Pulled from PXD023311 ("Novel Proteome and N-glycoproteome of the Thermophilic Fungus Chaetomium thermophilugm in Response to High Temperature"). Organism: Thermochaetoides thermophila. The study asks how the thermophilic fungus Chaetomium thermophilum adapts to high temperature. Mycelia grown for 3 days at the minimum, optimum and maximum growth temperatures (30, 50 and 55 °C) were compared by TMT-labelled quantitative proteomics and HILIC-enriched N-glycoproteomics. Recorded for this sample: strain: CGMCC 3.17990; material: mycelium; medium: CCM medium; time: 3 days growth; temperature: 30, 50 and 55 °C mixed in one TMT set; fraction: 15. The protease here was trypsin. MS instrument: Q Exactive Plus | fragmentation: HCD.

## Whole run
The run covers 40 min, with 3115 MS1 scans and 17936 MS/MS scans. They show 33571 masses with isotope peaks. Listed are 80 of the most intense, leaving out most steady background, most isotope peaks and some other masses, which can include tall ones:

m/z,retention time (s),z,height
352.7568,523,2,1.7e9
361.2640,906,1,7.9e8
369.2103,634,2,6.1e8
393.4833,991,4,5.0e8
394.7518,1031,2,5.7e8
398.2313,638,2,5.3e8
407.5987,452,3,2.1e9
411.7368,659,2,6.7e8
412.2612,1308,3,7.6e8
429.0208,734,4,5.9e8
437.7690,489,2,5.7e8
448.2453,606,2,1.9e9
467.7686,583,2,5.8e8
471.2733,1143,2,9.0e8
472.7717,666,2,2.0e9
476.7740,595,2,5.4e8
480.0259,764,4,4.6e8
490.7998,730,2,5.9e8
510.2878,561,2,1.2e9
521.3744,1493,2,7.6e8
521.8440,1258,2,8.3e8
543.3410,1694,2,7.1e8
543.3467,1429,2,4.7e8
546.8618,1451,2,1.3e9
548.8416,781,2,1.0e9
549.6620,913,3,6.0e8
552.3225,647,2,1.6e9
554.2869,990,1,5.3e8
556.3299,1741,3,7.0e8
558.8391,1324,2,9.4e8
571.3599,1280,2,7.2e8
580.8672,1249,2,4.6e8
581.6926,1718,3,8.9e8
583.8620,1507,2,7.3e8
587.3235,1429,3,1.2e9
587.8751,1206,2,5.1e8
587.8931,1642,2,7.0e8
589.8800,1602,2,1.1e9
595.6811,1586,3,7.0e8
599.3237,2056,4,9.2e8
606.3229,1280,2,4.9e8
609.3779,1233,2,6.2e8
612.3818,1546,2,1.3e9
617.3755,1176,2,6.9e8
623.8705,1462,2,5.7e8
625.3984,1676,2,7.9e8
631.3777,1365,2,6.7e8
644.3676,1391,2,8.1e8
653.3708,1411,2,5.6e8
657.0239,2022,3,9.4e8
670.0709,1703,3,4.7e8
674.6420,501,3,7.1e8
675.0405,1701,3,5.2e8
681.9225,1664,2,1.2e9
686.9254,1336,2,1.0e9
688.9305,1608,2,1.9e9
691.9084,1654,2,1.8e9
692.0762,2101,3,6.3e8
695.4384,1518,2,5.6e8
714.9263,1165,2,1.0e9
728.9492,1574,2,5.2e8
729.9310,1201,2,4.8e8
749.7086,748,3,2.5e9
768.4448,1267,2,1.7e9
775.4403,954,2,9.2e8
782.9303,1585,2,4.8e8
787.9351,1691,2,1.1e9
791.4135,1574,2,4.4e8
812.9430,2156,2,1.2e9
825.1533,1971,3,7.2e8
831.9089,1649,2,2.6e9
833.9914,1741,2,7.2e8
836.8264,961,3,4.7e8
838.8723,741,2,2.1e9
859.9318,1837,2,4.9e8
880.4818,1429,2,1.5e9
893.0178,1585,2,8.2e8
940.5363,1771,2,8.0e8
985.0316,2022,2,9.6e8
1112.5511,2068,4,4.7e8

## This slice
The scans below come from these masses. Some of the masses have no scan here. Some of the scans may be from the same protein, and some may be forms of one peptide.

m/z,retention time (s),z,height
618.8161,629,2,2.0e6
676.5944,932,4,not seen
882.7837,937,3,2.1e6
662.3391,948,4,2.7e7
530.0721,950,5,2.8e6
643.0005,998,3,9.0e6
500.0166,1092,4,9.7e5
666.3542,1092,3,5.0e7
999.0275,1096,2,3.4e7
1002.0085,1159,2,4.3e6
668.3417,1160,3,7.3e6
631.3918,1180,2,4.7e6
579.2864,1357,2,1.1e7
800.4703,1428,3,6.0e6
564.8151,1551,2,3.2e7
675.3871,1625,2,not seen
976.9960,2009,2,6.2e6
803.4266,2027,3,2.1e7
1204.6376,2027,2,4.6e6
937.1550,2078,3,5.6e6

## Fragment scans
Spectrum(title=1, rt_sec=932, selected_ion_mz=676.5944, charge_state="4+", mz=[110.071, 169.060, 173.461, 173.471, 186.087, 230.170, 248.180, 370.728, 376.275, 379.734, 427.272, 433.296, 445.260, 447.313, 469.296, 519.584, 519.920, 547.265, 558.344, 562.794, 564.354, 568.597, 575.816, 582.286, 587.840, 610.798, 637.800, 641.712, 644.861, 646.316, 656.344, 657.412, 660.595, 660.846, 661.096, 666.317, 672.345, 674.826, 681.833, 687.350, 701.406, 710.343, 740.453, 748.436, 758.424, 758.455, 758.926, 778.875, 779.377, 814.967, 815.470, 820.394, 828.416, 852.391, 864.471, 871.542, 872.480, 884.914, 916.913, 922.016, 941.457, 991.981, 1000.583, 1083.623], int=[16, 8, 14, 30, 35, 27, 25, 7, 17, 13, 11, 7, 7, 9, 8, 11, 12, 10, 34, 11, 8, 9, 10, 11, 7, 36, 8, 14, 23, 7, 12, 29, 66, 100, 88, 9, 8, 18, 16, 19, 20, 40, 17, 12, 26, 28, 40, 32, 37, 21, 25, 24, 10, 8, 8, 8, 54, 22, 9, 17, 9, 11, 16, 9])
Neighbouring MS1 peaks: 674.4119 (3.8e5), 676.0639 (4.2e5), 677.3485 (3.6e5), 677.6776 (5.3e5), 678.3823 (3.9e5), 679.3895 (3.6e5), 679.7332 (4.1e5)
Possible sequences:
- [+229.1629]-AGSIVTIEM[+15.9949]HAQPGDRD[+57.0215]C[+57.0215]SK[+229.1629]	less likely, 25%
- [+229.1629]-AGSIVTIEM[+15.9949]HAQPGD[+57.0215]RDC[+57.0215]SK[+229.1629]	less likely, 25%
- [+229.1629]-AGSIVTIEM[+15.9949]H[+57.0215]AQPGDRDC[+57.0215]SK[+229.1629]	less likely, 20%
Localization is not certain.
Matched peaks, assuming the first:
110.071: imm. H
230.170: cleaved tag
376.275: y1
445.260: b3
519.584: y11+++
519.920: y11+++ isotope
558.344: b4
568.597: y12+++
610.798: y8++
657.412: b5
660.595: parent-CH4SO++++
660.846: parent-CH4SO++++ isotope
661.096: parent-CH4SO++++ 2nd isotope
666.317: y9-NH3++
674.826: y9++
710.343: y10++
740.453: b6-H2O
758.455: b6
778.875: y11++
779.377: y11++ isotope
820.394: y12-CH4SO++
852.391: y12++
871.542: b7
884.914: y13-CH4SO++
916.913: y13++
1000.583: b8
1083.623: b9-CH4SO

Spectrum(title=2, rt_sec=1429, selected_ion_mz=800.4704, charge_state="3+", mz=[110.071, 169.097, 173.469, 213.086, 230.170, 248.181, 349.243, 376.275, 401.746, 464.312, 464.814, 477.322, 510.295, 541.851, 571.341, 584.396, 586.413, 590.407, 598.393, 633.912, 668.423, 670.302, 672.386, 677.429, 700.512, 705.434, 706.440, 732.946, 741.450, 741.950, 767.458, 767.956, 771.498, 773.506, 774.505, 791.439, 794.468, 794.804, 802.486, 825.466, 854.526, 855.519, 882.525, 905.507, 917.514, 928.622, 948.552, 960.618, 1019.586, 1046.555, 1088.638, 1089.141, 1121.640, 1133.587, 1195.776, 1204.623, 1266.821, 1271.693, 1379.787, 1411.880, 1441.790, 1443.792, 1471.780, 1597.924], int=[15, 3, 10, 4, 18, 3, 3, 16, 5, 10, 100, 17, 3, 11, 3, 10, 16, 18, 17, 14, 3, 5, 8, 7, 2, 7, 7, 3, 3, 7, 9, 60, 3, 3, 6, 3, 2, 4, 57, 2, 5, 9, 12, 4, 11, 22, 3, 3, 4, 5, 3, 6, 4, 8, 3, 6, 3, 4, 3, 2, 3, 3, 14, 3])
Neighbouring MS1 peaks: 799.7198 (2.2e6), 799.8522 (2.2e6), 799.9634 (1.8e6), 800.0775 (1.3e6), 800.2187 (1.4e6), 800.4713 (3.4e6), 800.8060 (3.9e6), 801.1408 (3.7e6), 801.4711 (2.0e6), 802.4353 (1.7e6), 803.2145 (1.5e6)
Possible sequences:
- [+229.1629]-IK[+229.1629]LDPGLASEDPDITK[+229.1629]	almost certain, 99%
Matched peaks:
213.086: int(DP)
230.170: cleaved tag
376.275: y1
401.746: y5++
464.814: b4++
477.322: y2
541.851: b6++
590.407: y3
598.393: b7++
633.912: b8++
668.423: b9-H2O++
677.429: b9++
700.512: b2
705.434: y4
732.946: b10-H2O++
741.950: b10++
794.468: parent-H2O+++
794.804: parent-H2O+++ isotope
802.486: y5
905.507: b13++
917.514: y6
928.622: b4
1046.555: y7
1133.587: y8
1195.776: b7
1204.623: y9
1266.821: b8
1471.780: y12
1597.924: b11

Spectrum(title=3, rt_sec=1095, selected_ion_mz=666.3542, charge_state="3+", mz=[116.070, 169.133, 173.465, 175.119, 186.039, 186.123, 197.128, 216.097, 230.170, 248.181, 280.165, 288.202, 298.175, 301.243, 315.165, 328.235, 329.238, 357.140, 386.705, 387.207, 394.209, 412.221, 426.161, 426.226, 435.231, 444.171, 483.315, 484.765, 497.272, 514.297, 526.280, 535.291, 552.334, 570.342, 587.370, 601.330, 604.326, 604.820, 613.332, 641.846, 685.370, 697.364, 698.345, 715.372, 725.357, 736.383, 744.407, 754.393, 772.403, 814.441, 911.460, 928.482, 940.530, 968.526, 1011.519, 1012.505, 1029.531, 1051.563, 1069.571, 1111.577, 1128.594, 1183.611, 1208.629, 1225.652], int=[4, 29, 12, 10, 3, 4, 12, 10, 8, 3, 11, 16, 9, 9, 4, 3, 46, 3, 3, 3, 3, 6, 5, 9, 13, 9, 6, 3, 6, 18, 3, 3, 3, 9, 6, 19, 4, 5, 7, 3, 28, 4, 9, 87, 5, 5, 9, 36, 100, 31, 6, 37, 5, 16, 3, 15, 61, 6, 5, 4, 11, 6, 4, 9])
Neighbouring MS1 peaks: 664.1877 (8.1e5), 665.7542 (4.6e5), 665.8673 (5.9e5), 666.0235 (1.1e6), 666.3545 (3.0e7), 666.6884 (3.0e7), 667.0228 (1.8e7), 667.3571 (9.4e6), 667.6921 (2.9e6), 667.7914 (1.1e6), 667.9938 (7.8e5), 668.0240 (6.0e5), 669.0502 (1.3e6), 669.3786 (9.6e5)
Possible sequences:
- [+229.1629]-VPGSN[+0.9840]SPVTNVNSPEIR	almost certain, 99%
Matched peaks:
169.133: int(PV-CO)
175.119: y1
197.128: int(PV)
216.097: int(TN)
230.170: cleaved tag
280.165: int(PVT-H2O)
288.202: y2
298.175: int(PVT)
301.243: a1
315.165: int(VTN)
329.238: b1
357.140: int(PGSN[+0.9840])
412.221: int(PVTN)
444.171: int(PGSN[+0.9840]S)
483.315: b3
497.272: y4-NH3
514.297: y4
552.334: b4-H2O
570.342: b4
601.330: y5
604.326: y11-H2O++
604.820: y11-NH3++
613.332: y11++
685.370: b5
697.364: y6-H2O
698.345: y6-NH3
715.372: y6
744.407: a6
754.393: b6-H2O
772.403: b6
814.441: y7
911.460: y8-NH3
928.482: y8
940.530: a8
968.526: b8
1011.519: y9-H2O
1012.505: y9-NH3
1029.531: y9
1051.563: b9-H2O
1069.571: b9
1111.577: y10-NH3
1128.594: y10
1183.611: b10
1208.629: y11-NH3
1225.652: y11

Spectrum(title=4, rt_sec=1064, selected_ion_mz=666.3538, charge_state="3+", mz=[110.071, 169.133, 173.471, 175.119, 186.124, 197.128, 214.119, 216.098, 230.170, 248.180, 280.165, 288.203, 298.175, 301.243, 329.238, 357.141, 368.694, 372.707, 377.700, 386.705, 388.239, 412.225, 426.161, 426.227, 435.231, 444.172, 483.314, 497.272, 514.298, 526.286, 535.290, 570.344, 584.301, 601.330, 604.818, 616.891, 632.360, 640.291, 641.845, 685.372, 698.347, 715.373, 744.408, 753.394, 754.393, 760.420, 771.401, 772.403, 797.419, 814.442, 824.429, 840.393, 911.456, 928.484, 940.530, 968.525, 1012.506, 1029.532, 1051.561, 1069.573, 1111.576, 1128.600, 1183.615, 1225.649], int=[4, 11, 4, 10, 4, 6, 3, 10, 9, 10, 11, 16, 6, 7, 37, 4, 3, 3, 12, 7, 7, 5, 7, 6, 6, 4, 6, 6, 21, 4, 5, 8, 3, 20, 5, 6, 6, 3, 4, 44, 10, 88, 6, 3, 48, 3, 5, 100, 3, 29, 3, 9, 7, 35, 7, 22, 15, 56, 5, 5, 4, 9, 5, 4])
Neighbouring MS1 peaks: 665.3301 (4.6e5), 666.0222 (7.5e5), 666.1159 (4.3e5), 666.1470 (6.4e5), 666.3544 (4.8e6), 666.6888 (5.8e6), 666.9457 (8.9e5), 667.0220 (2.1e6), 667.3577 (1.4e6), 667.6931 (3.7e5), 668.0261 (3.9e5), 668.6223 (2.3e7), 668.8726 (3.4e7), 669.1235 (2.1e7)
Same precursor as scan 3. Shared peaks include scan 3's y4, y5, y6, y7, y8, y9, y10 and y11.
Possible sequences:
- [+229.1629]-VPGSN[+0.9840]SPVTNVNSPEIR	almost certain, 99%
Matched peaks:
169.133: int(PV-CO)
175.119: y1
186.124: int(NV-CO)
197.128: int(PV)
214.119: int(NV)
216.098: int(TN)
230.170: cleaved tag
280.165: int(PVT-H2O)
288.203: y2
298.175: int(PVT)
301.243: a1
329.238: b1
357.141: int(PGSN[+0.9840])
444.172: int(PGSN[+0.9840]S)
483.314: b3
497.272: y4-NH3
514.298: y4
570.344: b4
584.301: y5-NH3
601.330: y5
604.818: y11-NH3++
685.372: b5
698.347: y6-NH3
715.373: y6
744.408: a6
754.393: b6-H2O
772.403: b6
797.419: y7-NH3
814.442: y7
911.456: y8-NH3
928.484: y8
940.530: a8
968.525: b8
1012.506: y9-NH3
1029.532: y9
1051.561: b9-H2O
1069.573: b9
1111.576: y10-NH3
1128.600: y10
1183.615: b10
1225.649: y11

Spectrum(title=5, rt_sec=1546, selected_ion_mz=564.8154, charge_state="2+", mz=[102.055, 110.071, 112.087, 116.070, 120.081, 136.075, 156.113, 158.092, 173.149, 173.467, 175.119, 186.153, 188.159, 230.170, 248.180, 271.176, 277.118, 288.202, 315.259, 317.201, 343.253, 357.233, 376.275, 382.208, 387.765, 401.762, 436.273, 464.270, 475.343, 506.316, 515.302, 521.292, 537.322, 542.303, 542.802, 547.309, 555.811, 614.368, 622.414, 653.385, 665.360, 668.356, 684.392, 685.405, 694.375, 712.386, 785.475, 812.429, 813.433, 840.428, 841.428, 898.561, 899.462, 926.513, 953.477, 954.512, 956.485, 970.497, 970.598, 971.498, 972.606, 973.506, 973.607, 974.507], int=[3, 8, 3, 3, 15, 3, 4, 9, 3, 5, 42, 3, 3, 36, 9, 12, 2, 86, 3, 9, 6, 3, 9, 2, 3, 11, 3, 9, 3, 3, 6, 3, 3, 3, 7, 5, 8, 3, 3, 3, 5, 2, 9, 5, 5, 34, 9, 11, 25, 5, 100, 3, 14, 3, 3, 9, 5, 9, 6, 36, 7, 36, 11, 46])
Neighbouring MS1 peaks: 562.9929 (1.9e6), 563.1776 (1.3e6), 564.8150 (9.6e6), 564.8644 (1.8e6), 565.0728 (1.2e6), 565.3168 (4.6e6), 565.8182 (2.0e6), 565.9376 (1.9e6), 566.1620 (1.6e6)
Possible sequences:
- [+229.1629]-SFTFEIR	highly likely, 95%
Matched peaks:
102.055: imm. E
112.087: imm. R-NH3
120.081: imm. F
158.092: y1-NH3
175.119: y1
230.170: cleaved tag
271.176: y2-NH3
277.118: int(FE)
288.202: y2
317.201: b1
436.273: a2
464.270: b2
537.322: a3
547.309: b3-H2O
555.811: parent-H2O++
665.360: y5
684.392: a4
694.375: b4-H2O
712.386: b4
812.429: y6
813.433: a5
841.428: b5
926.513: a6
954.512: b6

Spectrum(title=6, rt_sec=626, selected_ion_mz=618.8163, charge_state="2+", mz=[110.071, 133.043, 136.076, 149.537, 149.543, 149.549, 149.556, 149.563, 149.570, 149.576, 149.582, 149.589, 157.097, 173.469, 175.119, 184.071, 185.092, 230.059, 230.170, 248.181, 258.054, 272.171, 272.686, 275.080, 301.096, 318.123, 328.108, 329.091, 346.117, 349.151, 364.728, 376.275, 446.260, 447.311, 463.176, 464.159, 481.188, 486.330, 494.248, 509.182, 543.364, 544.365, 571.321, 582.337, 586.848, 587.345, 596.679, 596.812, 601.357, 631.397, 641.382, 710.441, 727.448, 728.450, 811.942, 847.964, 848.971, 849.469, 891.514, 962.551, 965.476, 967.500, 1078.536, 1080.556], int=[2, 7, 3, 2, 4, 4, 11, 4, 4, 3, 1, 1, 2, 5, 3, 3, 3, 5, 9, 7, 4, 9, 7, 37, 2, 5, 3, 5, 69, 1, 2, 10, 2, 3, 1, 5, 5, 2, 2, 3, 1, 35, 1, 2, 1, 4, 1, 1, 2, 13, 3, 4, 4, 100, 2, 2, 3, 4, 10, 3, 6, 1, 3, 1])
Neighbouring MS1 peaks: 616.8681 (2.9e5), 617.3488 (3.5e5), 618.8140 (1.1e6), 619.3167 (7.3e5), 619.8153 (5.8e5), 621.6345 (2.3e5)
Possible sequences:
- C[+57.0215]NAYPSPAK[+229.1629]	almost certain, 99%
Matched peaks:
133.043: a1
136.076: imm. Y
157.097: int(PS-CO)
185.092: int(PS)
230.170: cleaved tag
258.054: b2-NH3
275.080: b2
318.123: a3
328.108: b3-H2O
329.091: b3-NH3
346.117: b3
349.151: int(NAY)
364.728: y5++
376.275: y1
446.260: y6++
447.311: y2
481.188: a4
509.182: b4
544.365: y3
631.397: y4
710.441: y5-H2O
728.450: y5
891.514: y6
962.551: y7

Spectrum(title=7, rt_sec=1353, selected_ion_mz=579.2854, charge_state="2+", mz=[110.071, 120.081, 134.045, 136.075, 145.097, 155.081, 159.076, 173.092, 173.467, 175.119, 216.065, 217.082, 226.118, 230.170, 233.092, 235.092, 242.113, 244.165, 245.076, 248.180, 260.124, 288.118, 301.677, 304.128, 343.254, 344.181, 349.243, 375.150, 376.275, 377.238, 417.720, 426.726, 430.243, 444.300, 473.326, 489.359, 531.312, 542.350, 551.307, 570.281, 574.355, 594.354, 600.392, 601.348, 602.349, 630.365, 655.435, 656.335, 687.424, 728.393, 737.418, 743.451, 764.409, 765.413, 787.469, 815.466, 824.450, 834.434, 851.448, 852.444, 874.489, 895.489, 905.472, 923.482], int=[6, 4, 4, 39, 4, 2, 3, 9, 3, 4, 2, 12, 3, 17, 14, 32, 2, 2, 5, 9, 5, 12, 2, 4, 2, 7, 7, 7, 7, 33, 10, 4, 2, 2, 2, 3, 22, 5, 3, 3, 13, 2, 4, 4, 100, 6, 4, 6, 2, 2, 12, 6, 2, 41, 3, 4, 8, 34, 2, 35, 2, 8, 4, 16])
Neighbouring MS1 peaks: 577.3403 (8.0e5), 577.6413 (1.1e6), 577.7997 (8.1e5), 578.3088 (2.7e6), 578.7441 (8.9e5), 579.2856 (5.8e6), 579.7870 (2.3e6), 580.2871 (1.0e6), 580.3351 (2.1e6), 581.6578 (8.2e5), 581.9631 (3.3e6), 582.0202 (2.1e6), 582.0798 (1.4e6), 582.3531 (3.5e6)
Possible sequences:
- [+229.1629]-FPGAYSATD	almost certain, 99%
Matched peaks:
120.081: imm. F
134.045: y1
136.075: imm. Y
145.097: int(AT-CO)
155.081: int(PG)
159.076: int(SA)
173.092: int(AT)
217.082: y2-H2O
226.118: int(PGA)
230.170: cleaved tag
235.092: y2
242.113: int(SAT-H2O)
260.124: int(SAT)
288.118: y3-H2O
349.243: a1
375.150: y4-H2O
377.238: b1
531.312: b3
570.281: parent-H2O++
574.355: a4
602.349: b4
737.418: a5
765.413: b5
824.450: a6
834.434: b6-H2O
852.444: b6
895.489: a7
905.472: b7-H2O
923.482: b7

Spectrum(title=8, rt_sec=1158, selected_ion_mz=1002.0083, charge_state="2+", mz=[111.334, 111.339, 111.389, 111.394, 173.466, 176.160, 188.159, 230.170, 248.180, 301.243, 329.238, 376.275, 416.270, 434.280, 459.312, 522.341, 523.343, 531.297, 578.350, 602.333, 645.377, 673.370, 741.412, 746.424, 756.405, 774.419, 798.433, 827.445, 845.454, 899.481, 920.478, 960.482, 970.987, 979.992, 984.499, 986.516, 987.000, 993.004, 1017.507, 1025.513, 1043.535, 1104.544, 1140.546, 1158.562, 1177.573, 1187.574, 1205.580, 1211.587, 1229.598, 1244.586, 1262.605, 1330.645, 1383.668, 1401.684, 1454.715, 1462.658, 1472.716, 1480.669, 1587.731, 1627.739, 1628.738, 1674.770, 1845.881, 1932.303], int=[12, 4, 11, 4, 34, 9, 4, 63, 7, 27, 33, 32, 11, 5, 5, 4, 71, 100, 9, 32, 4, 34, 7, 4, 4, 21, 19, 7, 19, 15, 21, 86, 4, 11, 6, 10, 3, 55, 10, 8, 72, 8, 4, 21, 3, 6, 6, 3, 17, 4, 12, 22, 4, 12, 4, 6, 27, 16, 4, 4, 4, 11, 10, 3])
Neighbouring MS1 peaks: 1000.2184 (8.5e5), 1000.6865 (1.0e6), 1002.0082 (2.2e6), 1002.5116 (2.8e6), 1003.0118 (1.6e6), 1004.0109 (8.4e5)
Possible sequences:
- [+229.1629]-VSDAATADGSTGW[+31.9898]FK[+229.1629]	highly likely, 90%
Matched peaks:
230.170: cleaved tag
301.243: a1
329.238: b1
376.275: y1
416.270: b2
523.343: y2
531.297: b3
602.333: b4
645.377: a5
673.370: b5
741.412: y3
746.424: a6
756.405: b6-H2O
774.419: b6
798.433: y4
827.445: b7-H2O
845.454: b7
899.481: y5
960.482: b8
986.516: y6
993.004: parent-H2O++
1017.507: b9
1043.535: y7
1104.544: b10
1140.546: y8-H2O
1158.562: y8
1187.574: b11-H2O
1205.580: b11
1211.587: y9-H2O
1229.598: y9
1244.586: b12-H2O
1262.605: b12
1330.645: y10
1383.668: y11-H2O
1401.684: y11
1454.715: y12-H2O
1462.658: b13-H2O
1472.716: y12
1480.669: b13
1627.739: b14
1628.738: b14 isotope
1674.770: y14

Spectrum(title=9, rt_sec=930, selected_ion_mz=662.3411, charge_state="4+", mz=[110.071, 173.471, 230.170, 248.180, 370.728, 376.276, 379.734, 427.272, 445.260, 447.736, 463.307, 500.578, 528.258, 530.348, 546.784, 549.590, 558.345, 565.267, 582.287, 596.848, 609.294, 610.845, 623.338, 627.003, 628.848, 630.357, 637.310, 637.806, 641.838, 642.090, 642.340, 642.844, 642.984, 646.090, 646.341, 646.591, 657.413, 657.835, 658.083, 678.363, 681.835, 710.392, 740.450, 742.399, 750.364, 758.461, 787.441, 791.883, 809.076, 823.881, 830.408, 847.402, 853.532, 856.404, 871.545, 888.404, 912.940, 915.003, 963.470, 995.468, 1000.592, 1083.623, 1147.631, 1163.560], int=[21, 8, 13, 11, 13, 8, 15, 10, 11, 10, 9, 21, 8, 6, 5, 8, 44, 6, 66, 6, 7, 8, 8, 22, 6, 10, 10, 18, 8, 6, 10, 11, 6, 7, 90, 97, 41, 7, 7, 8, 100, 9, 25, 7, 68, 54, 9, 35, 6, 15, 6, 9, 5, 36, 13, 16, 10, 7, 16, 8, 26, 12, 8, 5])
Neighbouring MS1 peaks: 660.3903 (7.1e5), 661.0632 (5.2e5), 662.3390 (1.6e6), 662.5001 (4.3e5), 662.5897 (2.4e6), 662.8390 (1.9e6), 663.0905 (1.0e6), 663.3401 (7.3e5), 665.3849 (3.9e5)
Possible sequences:
- [+229.1629]-AGSIVTIEM[+15.9949]HAQPGDRDC[+57.0215]SK[+229.1629]	almost certain, 99%
Matched peaks:
110.071: imm. H
230.170: cleaved tag
376.276: y1
445.260: b3
447.736: y5++
463.307: y2
500.578: y11+++
530.348: a4
549.590: y12+++
558.345: b4
582.287: y8++
623.338: y3
637.310: y9-H2O++
637.806: y9-NH3++
642.844: b10++
646.341: parent-CH4SO++++
646.591: parent-CH4SO++++ isotope
657.413: b5
657.835: parent-H2O++++
658.083: parent-NH3++++
678.363: b11++
681.835: y10++
740.450: b6-H2O
742.399: b12++
750.364: y11++
758.461: b6
791.883: y12-CH4SO++
823.881: y12++
853.532: b7-H2O
856.404: y13-CH4SO++
871.545: b7
888.404: y13++
963.470: y15-CH4SO++
995.468: y15++
1000.592: b8
1083.623: b9-CH4SO
1147.631: b9
1163.560: y8

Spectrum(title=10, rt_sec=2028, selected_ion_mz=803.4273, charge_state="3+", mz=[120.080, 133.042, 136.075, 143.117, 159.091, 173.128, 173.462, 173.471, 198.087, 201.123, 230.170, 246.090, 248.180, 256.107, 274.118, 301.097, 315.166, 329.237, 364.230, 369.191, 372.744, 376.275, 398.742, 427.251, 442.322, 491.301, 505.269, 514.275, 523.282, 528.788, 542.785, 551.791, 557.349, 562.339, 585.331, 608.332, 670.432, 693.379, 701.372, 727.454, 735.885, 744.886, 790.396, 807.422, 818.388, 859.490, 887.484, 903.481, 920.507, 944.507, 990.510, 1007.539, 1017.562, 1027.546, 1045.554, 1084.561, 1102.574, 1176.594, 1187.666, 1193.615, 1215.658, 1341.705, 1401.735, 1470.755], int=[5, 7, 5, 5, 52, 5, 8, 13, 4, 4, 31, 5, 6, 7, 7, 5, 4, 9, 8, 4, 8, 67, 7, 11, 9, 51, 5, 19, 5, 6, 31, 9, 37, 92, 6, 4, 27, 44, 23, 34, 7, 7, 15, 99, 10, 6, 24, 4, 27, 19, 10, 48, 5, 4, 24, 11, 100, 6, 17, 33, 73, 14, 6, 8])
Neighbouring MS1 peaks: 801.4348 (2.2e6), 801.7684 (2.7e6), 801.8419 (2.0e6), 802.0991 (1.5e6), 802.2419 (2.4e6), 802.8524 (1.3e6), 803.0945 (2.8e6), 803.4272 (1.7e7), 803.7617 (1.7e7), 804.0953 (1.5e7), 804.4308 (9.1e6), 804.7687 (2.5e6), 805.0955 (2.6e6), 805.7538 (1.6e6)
Possible sequences:
- [+229.1629]-VLDLGC[+57.0215]GTGIWSINMADK[+229.1629]	almost certain, 99%
Matched peaks:
133.042: imm. C(cam)
159.091: imm. W
173.128: int(SI-CO)
201.123: int(SI)
230.170: cleaved tag
246.090: int(NM)
256.107: int(WS-H2O)
274.118: int(WS)
315.166: int(SIN)
329.237: b1
376.275: y1
442.322: b2
491.301: y2
557.349: b3
562.339: y3
670.432: b4
693.379: y4
727.454: b5
790.396: y5-NH3
807.422: y5
859.490: a6
887.484: b6
903.481: y6-NH3
920.507: y6
944.507: b7
990.510: y7-NH3
1007.539: y7
1017.562: a8
1027.546: b8-H2O
1045.554: b8
1084.561: b9-H2O
1102.574: b9
1176.594: y8-NH3
1187.666: a10
1193.615: y8
1215.658: b10
1401.735: b11
1470.755: b12-H2O

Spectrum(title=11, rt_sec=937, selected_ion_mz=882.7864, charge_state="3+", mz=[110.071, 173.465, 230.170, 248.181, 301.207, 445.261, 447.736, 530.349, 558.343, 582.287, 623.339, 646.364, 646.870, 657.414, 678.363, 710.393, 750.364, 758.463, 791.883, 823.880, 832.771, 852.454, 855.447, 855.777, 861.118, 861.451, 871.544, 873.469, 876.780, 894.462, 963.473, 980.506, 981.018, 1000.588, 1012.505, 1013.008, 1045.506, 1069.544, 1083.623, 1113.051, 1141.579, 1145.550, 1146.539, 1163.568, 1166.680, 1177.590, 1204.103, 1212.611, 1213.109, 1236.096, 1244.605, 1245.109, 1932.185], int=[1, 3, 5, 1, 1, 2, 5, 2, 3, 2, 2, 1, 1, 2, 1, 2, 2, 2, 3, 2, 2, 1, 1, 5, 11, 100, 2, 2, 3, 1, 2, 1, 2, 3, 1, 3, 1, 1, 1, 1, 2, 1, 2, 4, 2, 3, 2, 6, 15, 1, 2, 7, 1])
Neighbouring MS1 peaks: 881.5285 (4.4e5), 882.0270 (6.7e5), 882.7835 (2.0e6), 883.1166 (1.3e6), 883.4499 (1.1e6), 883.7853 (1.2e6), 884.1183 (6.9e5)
The same neutral mass as scan 9, at another charge and at about the same time. The peaks in common include scan 9's b8, b11++, y3, y5++, y8, y8++, y11++ and y12++.
Possible sequences:
- [+229.1629]-AGSIVTIEM[+15.9949]HAQPGDRDC[+57.0215]SK[+229.1629]	almost certain, 99%
Matched peaks:
110.071: imm. H
230.170: cleaved tag
301.207: b1
445.261: b3
447.736: y5++
530.349: a4
558.343: b4
582.287: y8++
623.339: y3
657.414: b5
678.363: b11++
750.364: y11++
758.463: b6
791.883: y12-CH4SO++
823.880: y12++
861.451: parent-CH4SO+++
871.544: b7
876.780: parent-H2O+++
894.462: y5
1000.588: b8
1012.505: b17++
1083.623: b9-CH4SO
1145.550: y8-H2O
1146.539: y8-NH3
1163.568: y8

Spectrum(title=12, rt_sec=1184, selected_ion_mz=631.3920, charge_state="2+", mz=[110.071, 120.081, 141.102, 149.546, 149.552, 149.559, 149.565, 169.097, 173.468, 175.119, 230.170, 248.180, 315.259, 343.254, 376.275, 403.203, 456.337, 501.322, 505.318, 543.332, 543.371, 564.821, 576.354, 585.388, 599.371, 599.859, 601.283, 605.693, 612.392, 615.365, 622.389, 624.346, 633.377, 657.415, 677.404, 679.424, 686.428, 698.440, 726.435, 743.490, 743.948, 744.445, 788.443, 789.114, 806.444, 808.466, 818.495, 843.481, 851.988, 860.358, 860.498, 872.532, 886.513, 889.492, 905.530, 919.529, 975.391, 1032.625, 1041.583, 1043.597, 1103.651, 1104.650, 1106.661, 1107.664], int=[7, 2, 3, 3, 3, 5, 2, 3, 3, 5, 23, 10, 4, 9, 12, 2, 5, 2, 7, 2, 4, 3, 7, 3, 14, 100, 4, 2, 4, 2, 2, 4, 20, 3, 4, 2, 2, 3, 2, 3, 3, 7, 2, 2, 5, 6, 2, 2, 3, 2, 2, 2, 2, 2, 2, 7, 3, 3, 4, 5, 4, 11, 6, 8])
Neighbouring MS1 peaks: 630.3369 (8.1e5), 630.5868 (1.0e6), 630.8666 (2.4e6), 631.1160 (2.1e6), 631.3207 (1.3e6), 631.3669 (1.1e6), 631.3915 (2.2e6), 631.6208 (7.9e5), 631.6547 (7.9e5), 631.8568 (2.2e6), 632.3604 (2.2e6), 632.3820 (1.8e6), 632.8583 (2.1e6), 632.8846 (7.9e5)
Possible sequences:
- [+229.1629]-LLETAEK[+229.1629]	almost certain, 99%
Matched peaks:
230.170: cleaved tag
315.259: a1
343.254: b1
376.275: y1
456.337: b2
505.318: y2
576.354: y3
622.389: parent-H2O++
677.404: y4
686.428: b4
806.444: y5
886.513: b6
919.529: y6

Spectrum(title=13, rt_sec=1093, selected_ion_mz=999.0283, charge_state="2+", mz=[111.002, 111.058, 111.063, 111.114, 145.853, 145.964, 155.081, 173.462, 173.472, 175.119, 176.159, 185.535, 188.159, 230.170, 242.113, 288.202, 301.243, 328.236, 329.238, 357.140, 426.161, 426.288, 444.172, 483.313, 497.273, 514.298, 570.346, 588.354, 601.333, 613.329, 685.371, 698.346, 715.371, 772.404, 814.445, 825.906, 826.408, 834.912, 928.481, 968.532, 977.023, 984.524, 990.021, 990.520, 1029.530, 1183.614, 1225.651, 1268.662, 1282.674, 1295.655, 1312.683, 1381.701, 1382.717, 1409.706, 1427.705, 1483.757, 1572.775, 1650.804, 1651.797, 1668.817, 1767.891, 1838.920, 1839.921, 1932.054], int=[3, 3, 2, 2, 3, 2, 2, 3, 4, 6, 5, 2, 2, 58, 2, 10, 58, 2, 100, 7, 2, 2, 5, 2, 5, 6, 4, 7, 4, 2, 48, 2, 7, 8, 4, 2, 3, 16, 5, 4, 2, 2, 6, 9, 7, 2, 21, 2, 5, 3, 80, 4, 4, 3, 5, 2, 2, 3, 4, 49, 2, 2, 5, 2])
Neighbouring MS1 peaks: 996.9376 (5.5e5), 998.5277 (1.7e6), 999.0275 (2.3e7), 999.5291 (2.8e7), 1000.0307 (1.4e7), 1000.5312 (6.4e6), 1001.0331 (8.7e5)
Same neutral mass as scan 3, in a different charge state and at about the same time. Shared peaks include scan 3's y4, y5, y6, y7, y8, y9, y11 and y11++.
Possible sequences:
- [+229.1629]-VPGSN[+0.9840]SPVTNVNSPEIR	almost certain, 99%
Matched peaks:
155.081: int(PG)
175.119: y1
230.170: cleaved tag
242.113: int(PGS)
288.202: y2
301.243: a1
329.238: b1
357.140: int(PGSN[+0.9840])
426.288: b2
444.172: int(PGSN[+0.9840]S)
483.313: b3
497.273: y4-NH3
514.298: y4
570.346: b4
601.333: y5
613.329: y11++
685.371: b5
698.346: y6-NH3
715.371: y6
772.404: b6
814.445: y7
825.906: y16-H2O++
826.408: y16-H2O++ isotope
834.912: y16++
928.481: y8
968.532: b8
990.021: parent-H2O++
990.520: parent-NH3++
1029.530: y9
1183.614: b10
1225.651: y11
1282.674: b11
1295.655: y12-NH3
1312.683: y12
1409.706: y13-H2O
1427.705: y13
1483.757: b13
1650.804: y16-H2O
1651.797: y16-NH3
1668.817: y16

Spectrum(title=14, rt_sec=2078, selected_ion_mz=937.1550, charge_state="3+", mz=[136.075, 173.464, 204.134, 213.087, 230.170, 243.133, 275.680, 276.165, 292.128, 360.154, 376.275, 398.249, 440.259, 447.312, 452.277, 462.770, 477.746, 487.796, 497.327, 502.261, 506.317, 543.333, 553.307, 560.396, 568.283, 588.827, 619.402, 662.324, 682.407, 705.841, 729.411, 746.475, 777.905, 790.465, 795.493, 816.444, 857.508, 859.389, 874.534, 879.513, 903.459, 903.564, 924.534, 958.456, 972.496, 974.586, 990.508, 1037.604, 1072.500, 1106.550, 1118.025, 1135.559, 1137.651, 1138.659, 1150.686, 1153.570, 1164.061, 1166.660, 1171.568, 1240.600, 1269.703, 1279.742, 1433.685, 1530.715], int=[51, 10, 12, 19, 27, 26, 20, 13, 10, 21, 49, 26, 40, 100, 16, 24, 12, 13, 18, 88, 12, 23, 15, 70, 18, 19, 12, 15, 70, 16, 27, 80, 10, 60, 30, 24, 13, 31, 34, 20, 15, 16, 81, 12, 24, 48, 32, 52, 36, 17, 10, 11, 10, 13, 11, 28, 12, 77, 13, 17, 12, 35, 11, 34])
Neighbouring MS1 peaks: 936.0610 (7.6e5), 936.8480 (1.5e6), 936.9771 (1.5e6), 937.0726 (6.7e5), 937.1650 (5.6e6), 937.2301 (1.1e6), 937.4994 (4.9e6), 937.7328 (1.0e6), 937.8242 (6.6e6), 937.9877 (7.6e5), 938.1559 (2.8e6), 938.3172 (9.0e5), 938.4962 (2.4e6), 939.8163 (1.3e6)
Possible sequences:
- [+229.1629]-GPLGQLELEIPDFVNVNQDPETR	almost certain, 99%
Matched peaks:
230.170: cleaved tag
276.165: y2
360.154: int(PDF)
497.327: b3
502.261: y4
682.407: b5
795.493: b6
859.389: y7
924.534: b7
958.456: y8
1072.500: y9
1138.659: a9
1166.660: b9
1171.568: y10
1279.742: b10
1530.715: y13

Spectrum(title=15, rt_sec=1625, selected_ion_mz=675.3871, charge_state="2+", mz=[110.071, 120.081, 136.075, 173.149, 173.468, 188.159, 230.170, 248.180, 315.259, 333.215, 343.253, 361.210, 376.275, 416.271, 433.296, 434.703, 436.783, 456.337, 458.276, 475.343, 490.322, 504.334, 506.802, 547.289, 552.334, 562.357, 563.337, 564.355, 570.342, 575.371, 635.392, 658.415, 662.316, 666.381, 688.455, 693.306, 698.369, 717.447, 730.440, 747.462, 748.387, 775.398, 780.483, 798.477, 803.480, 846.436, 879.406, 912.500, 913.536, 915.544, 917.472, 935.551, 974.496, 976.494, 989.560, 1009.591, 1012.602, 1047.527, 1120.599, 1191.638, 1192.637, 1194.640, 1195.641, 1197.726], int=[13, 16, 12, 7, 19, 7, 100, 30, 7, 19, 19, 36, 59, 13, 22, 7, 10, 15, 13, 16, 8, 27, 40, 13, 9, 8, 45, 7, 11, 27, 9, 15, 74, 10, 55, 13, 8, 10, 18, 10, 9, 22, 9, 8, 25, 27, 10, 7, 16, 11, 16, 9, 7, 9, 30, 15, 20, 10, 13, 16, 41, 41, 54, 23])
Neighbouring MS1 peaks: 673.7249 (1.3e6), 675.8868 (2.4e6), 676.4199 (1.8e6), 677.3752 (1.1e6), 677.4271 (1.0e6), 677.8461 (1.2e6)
Possible sequences:
- [+229.1629]-MWDLAAGK[+229.1629]	almost certain, 99%
Matched peaks:
230.170: cleaved tag
333.215: a1
361.210: b1
376.275: y1
416.271: y2-NH3
433.296: y2
504.334: y3
547.289: b2
575.371: y4
662.316: b3
666.381: parent-H2O++
688.455: y5
775.398: b4
803.480: y6
846.436: b5
917.472: b6
974.496: b7
989.560: y7

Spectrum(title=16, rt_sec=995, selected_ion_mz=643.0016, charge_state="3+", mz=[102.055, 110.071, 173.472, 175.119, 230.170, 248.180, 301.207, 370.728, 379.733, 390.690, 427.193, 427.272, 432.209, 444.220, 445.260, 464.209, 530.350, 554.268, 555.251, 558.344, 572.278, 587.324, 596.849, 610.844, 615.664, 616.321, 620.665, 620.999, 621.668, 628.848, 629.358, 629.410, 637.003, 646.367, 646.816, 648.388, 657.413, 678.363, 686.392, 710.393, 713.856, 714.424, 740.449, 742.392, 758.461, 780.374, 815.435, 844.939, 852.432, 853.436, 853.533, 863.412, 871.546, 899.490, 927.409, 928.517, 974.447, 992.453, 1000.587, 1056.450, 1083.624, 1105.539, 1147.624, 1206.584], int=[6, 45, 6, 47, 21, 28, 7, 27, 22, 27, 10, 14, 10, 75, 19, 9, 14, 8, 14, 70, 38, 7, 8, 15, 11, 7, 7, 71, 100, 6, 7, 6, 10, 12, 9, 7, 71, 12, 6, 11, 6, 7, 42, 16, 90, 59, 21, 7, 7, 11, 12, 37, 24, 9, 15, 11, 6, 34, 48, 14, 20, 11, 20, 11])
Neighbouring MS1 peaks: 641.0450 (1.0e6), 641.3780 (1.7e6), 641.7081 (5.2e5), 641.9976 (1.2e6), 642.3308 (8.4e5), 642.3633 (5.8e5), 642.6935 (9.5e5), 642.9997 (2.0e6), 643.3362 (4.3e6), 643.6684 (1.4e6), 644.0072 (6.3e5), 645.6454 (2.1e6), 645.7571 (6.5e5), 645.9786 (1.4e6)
Relative to scan 9, this peptide measures about 719.35 Da lighter. Recurring here: scan 9's b4, b5, b6, b7, b8, b9, b11++ and b12++. Shifted by that mass, divided by the ion's charge: scan 9's y8 to 444.220 (y4 here), y11++ to 390.690 (y7++ here), y12++ to 464.209 (y8++ here).
Possible sequences:
- [+229.1629]-AGSIVTIEM[+15.9949]HAQPGDR	almost certain, 99%
Matched peaks:
102.055: imm. E
110.071: imm. H
175.119: y1
230.170: cleaved tag
301.207: b1
390.690: y7++
427.193: y4-NH3
432.209: y8-CH4SO++
444.220: y4
445.260: b3
464.209: y8++
530.350: a4
554.268: y5-H2O
555.251: y5-NH3
558.344: b4
572.278: y5
621.668: parent-CH4SO+++
637.003: parent-H2O+++
657.413: b5
678.363: b11++
740.449: b6-H2O
742.392: b12++
758.461: b6
780.374: y7
853.533: b7-H2O
863.412: y8-CH4SO
871.546: b7
927.409: y8
992.453: y9-CH4SO
1000.587: b8
1056.450: y9
1083.624: b9-CH4SO
1105.539: y10-CH4SO
1147.624: b9
1206.584: y11-CH4SO

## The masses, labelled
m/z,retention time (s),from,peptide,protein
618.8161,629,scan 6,C[+57.0215]NAYPSPAK[+229.1629],lytic cellulose monooxygenase (C4-dehydrogenating) (G0S408)
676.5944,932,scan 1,[+229.1629]-AGSIVTIEM[+15.9949]HAQPGDRD[+57.0215]C[+57.0215]SK[+229.1629] (only a guess),"lytic cellulose monooxygenase (C4-dehydrogenating) (G0S408), if the peptide is right"
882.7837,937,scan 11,[+229.1629]-AGSIVTIEM[+15.9949]HAQPGDRDC[+57.0215]SK[+229.1629],lytic cellulose monooxygenase (C4-dehydrogenating) (G0S408)
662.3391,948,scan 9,[+229.1629]-AGSIVTIEM[+15.9949]HAQPGDRDC[+57.0215]SK[+229.1629],lytic cellulose monooxygenase (C4-dehydrogenating) (G0S408)
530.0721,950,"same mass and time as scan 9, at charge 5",[+229.1629]-AGSIVTIEM[+15.9949]HAQPGDRDC[+57.0215]SK[+229.1629],lytic cellulose monooxygenase (C4-dehydrogenating) (G0S408)
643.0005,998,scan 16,[+229.1629]-AGSIVTIEM[+15.9949]HAQPGDR,lytic cellulose monooxygenase (C4-dehydrogenating) (G0S408)
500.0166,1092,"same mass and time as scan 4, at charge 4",[+229.1629]-VPGSN[+0.9840]SPVTNVNSPEIR,lytic cellulose monooxygenase (C4-dehydrogenating) (G0S408)
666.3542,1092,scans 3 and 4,[+229.1629]-VPGSN[+0.9840]SPVTNVNSPEIR,lytic cellulose monooxygenase (C4-dehydrogenating) (G0S408)
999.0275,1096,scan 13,[+229.1629]-VPGSN[+0.9840]SPVTNVNSPEIR,lytic cellulose monooxygenase (C4-dehydrogenating) (G0S408)
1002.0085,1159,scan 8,[+229.1629]-VSDAATADGSTGW[+31.9898]FK[+229.1629],lytic cellulose monooxygenase (C4-dehydrogenating) (G0S408)
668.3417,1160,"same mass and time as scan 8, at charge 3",[+229.1629]-VSDAATADGSTGW[+31.9898]FK[+229.1629],lytic cellulose monooxygenase (C4-dehydrogenating) (G0S408)
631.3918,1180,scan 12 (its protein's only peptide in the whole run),[+229.1629]-LLETAEK[+229.1629],tRNA-dihydrouridine synthase-like protein (G0SBK2) (rests on one peptide)
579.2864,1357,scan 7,[+229.1629]-FPGAYSATD,lytic cellulose monooxygenase (C4-dehydrogenating) (G0S408)
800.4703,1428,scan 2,[+229.1629]-IK[+229.1629]LDPGLASEDPDITK[+229.1629],Pre-mRNA-splicing factor PRP46 (G0S066)
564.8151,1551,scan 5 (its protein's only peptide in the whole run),[+229.1629]-SFTFEIR,Large ribosomal subunit protein uL11m (G0S4L3) (rests on one peptide)
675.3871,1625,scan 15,[+229.1629]-MWDLAAGK[+229.1629],Pre-mRNA-splicing factor PRP46 (G0S066)
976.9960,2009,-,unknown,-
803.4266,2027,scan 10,[+229.1629]-VLDLGC[+57.0215]GTGIWSINMADK[+229.1629],Methyltransferase-like protein (G0SCT5)
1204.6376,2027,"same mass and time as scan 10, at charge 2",[+229.1629]-VLDLGC[+57.0215]GTGIWSINMADK[+229.1629],Methyltransferase-like protein (G0SCT5)
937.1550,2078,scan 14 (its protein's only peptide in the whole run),[+229.1629]-GPLGQLELEIPDFVNVNQDPETR,Large ribosomal subunit protein uL6m (G0S8U5) (rests on one peptide)

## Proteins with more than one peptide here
- Scans 2 and 15: 2 peptides of Pre-mRNA-splicing factor PRP46 (CTHT_0008910, G0S066, Chaetomium thermophilum). These scans cover residues 42-57 and 339-346 of its 496 residues.
- Scans 3, 4, 6, 7, 8, 9, 11, 13 and 16: 6 peptides of lytic cellulose monooxygenase (C4-dehydrogenating) (CTHT_0022130, G0S408, Chaetomium thermophilum). These scans cover residues 40-65, 72-91, 109-123 and 210-218 of its 322 residues. Scan 1 may belong here too.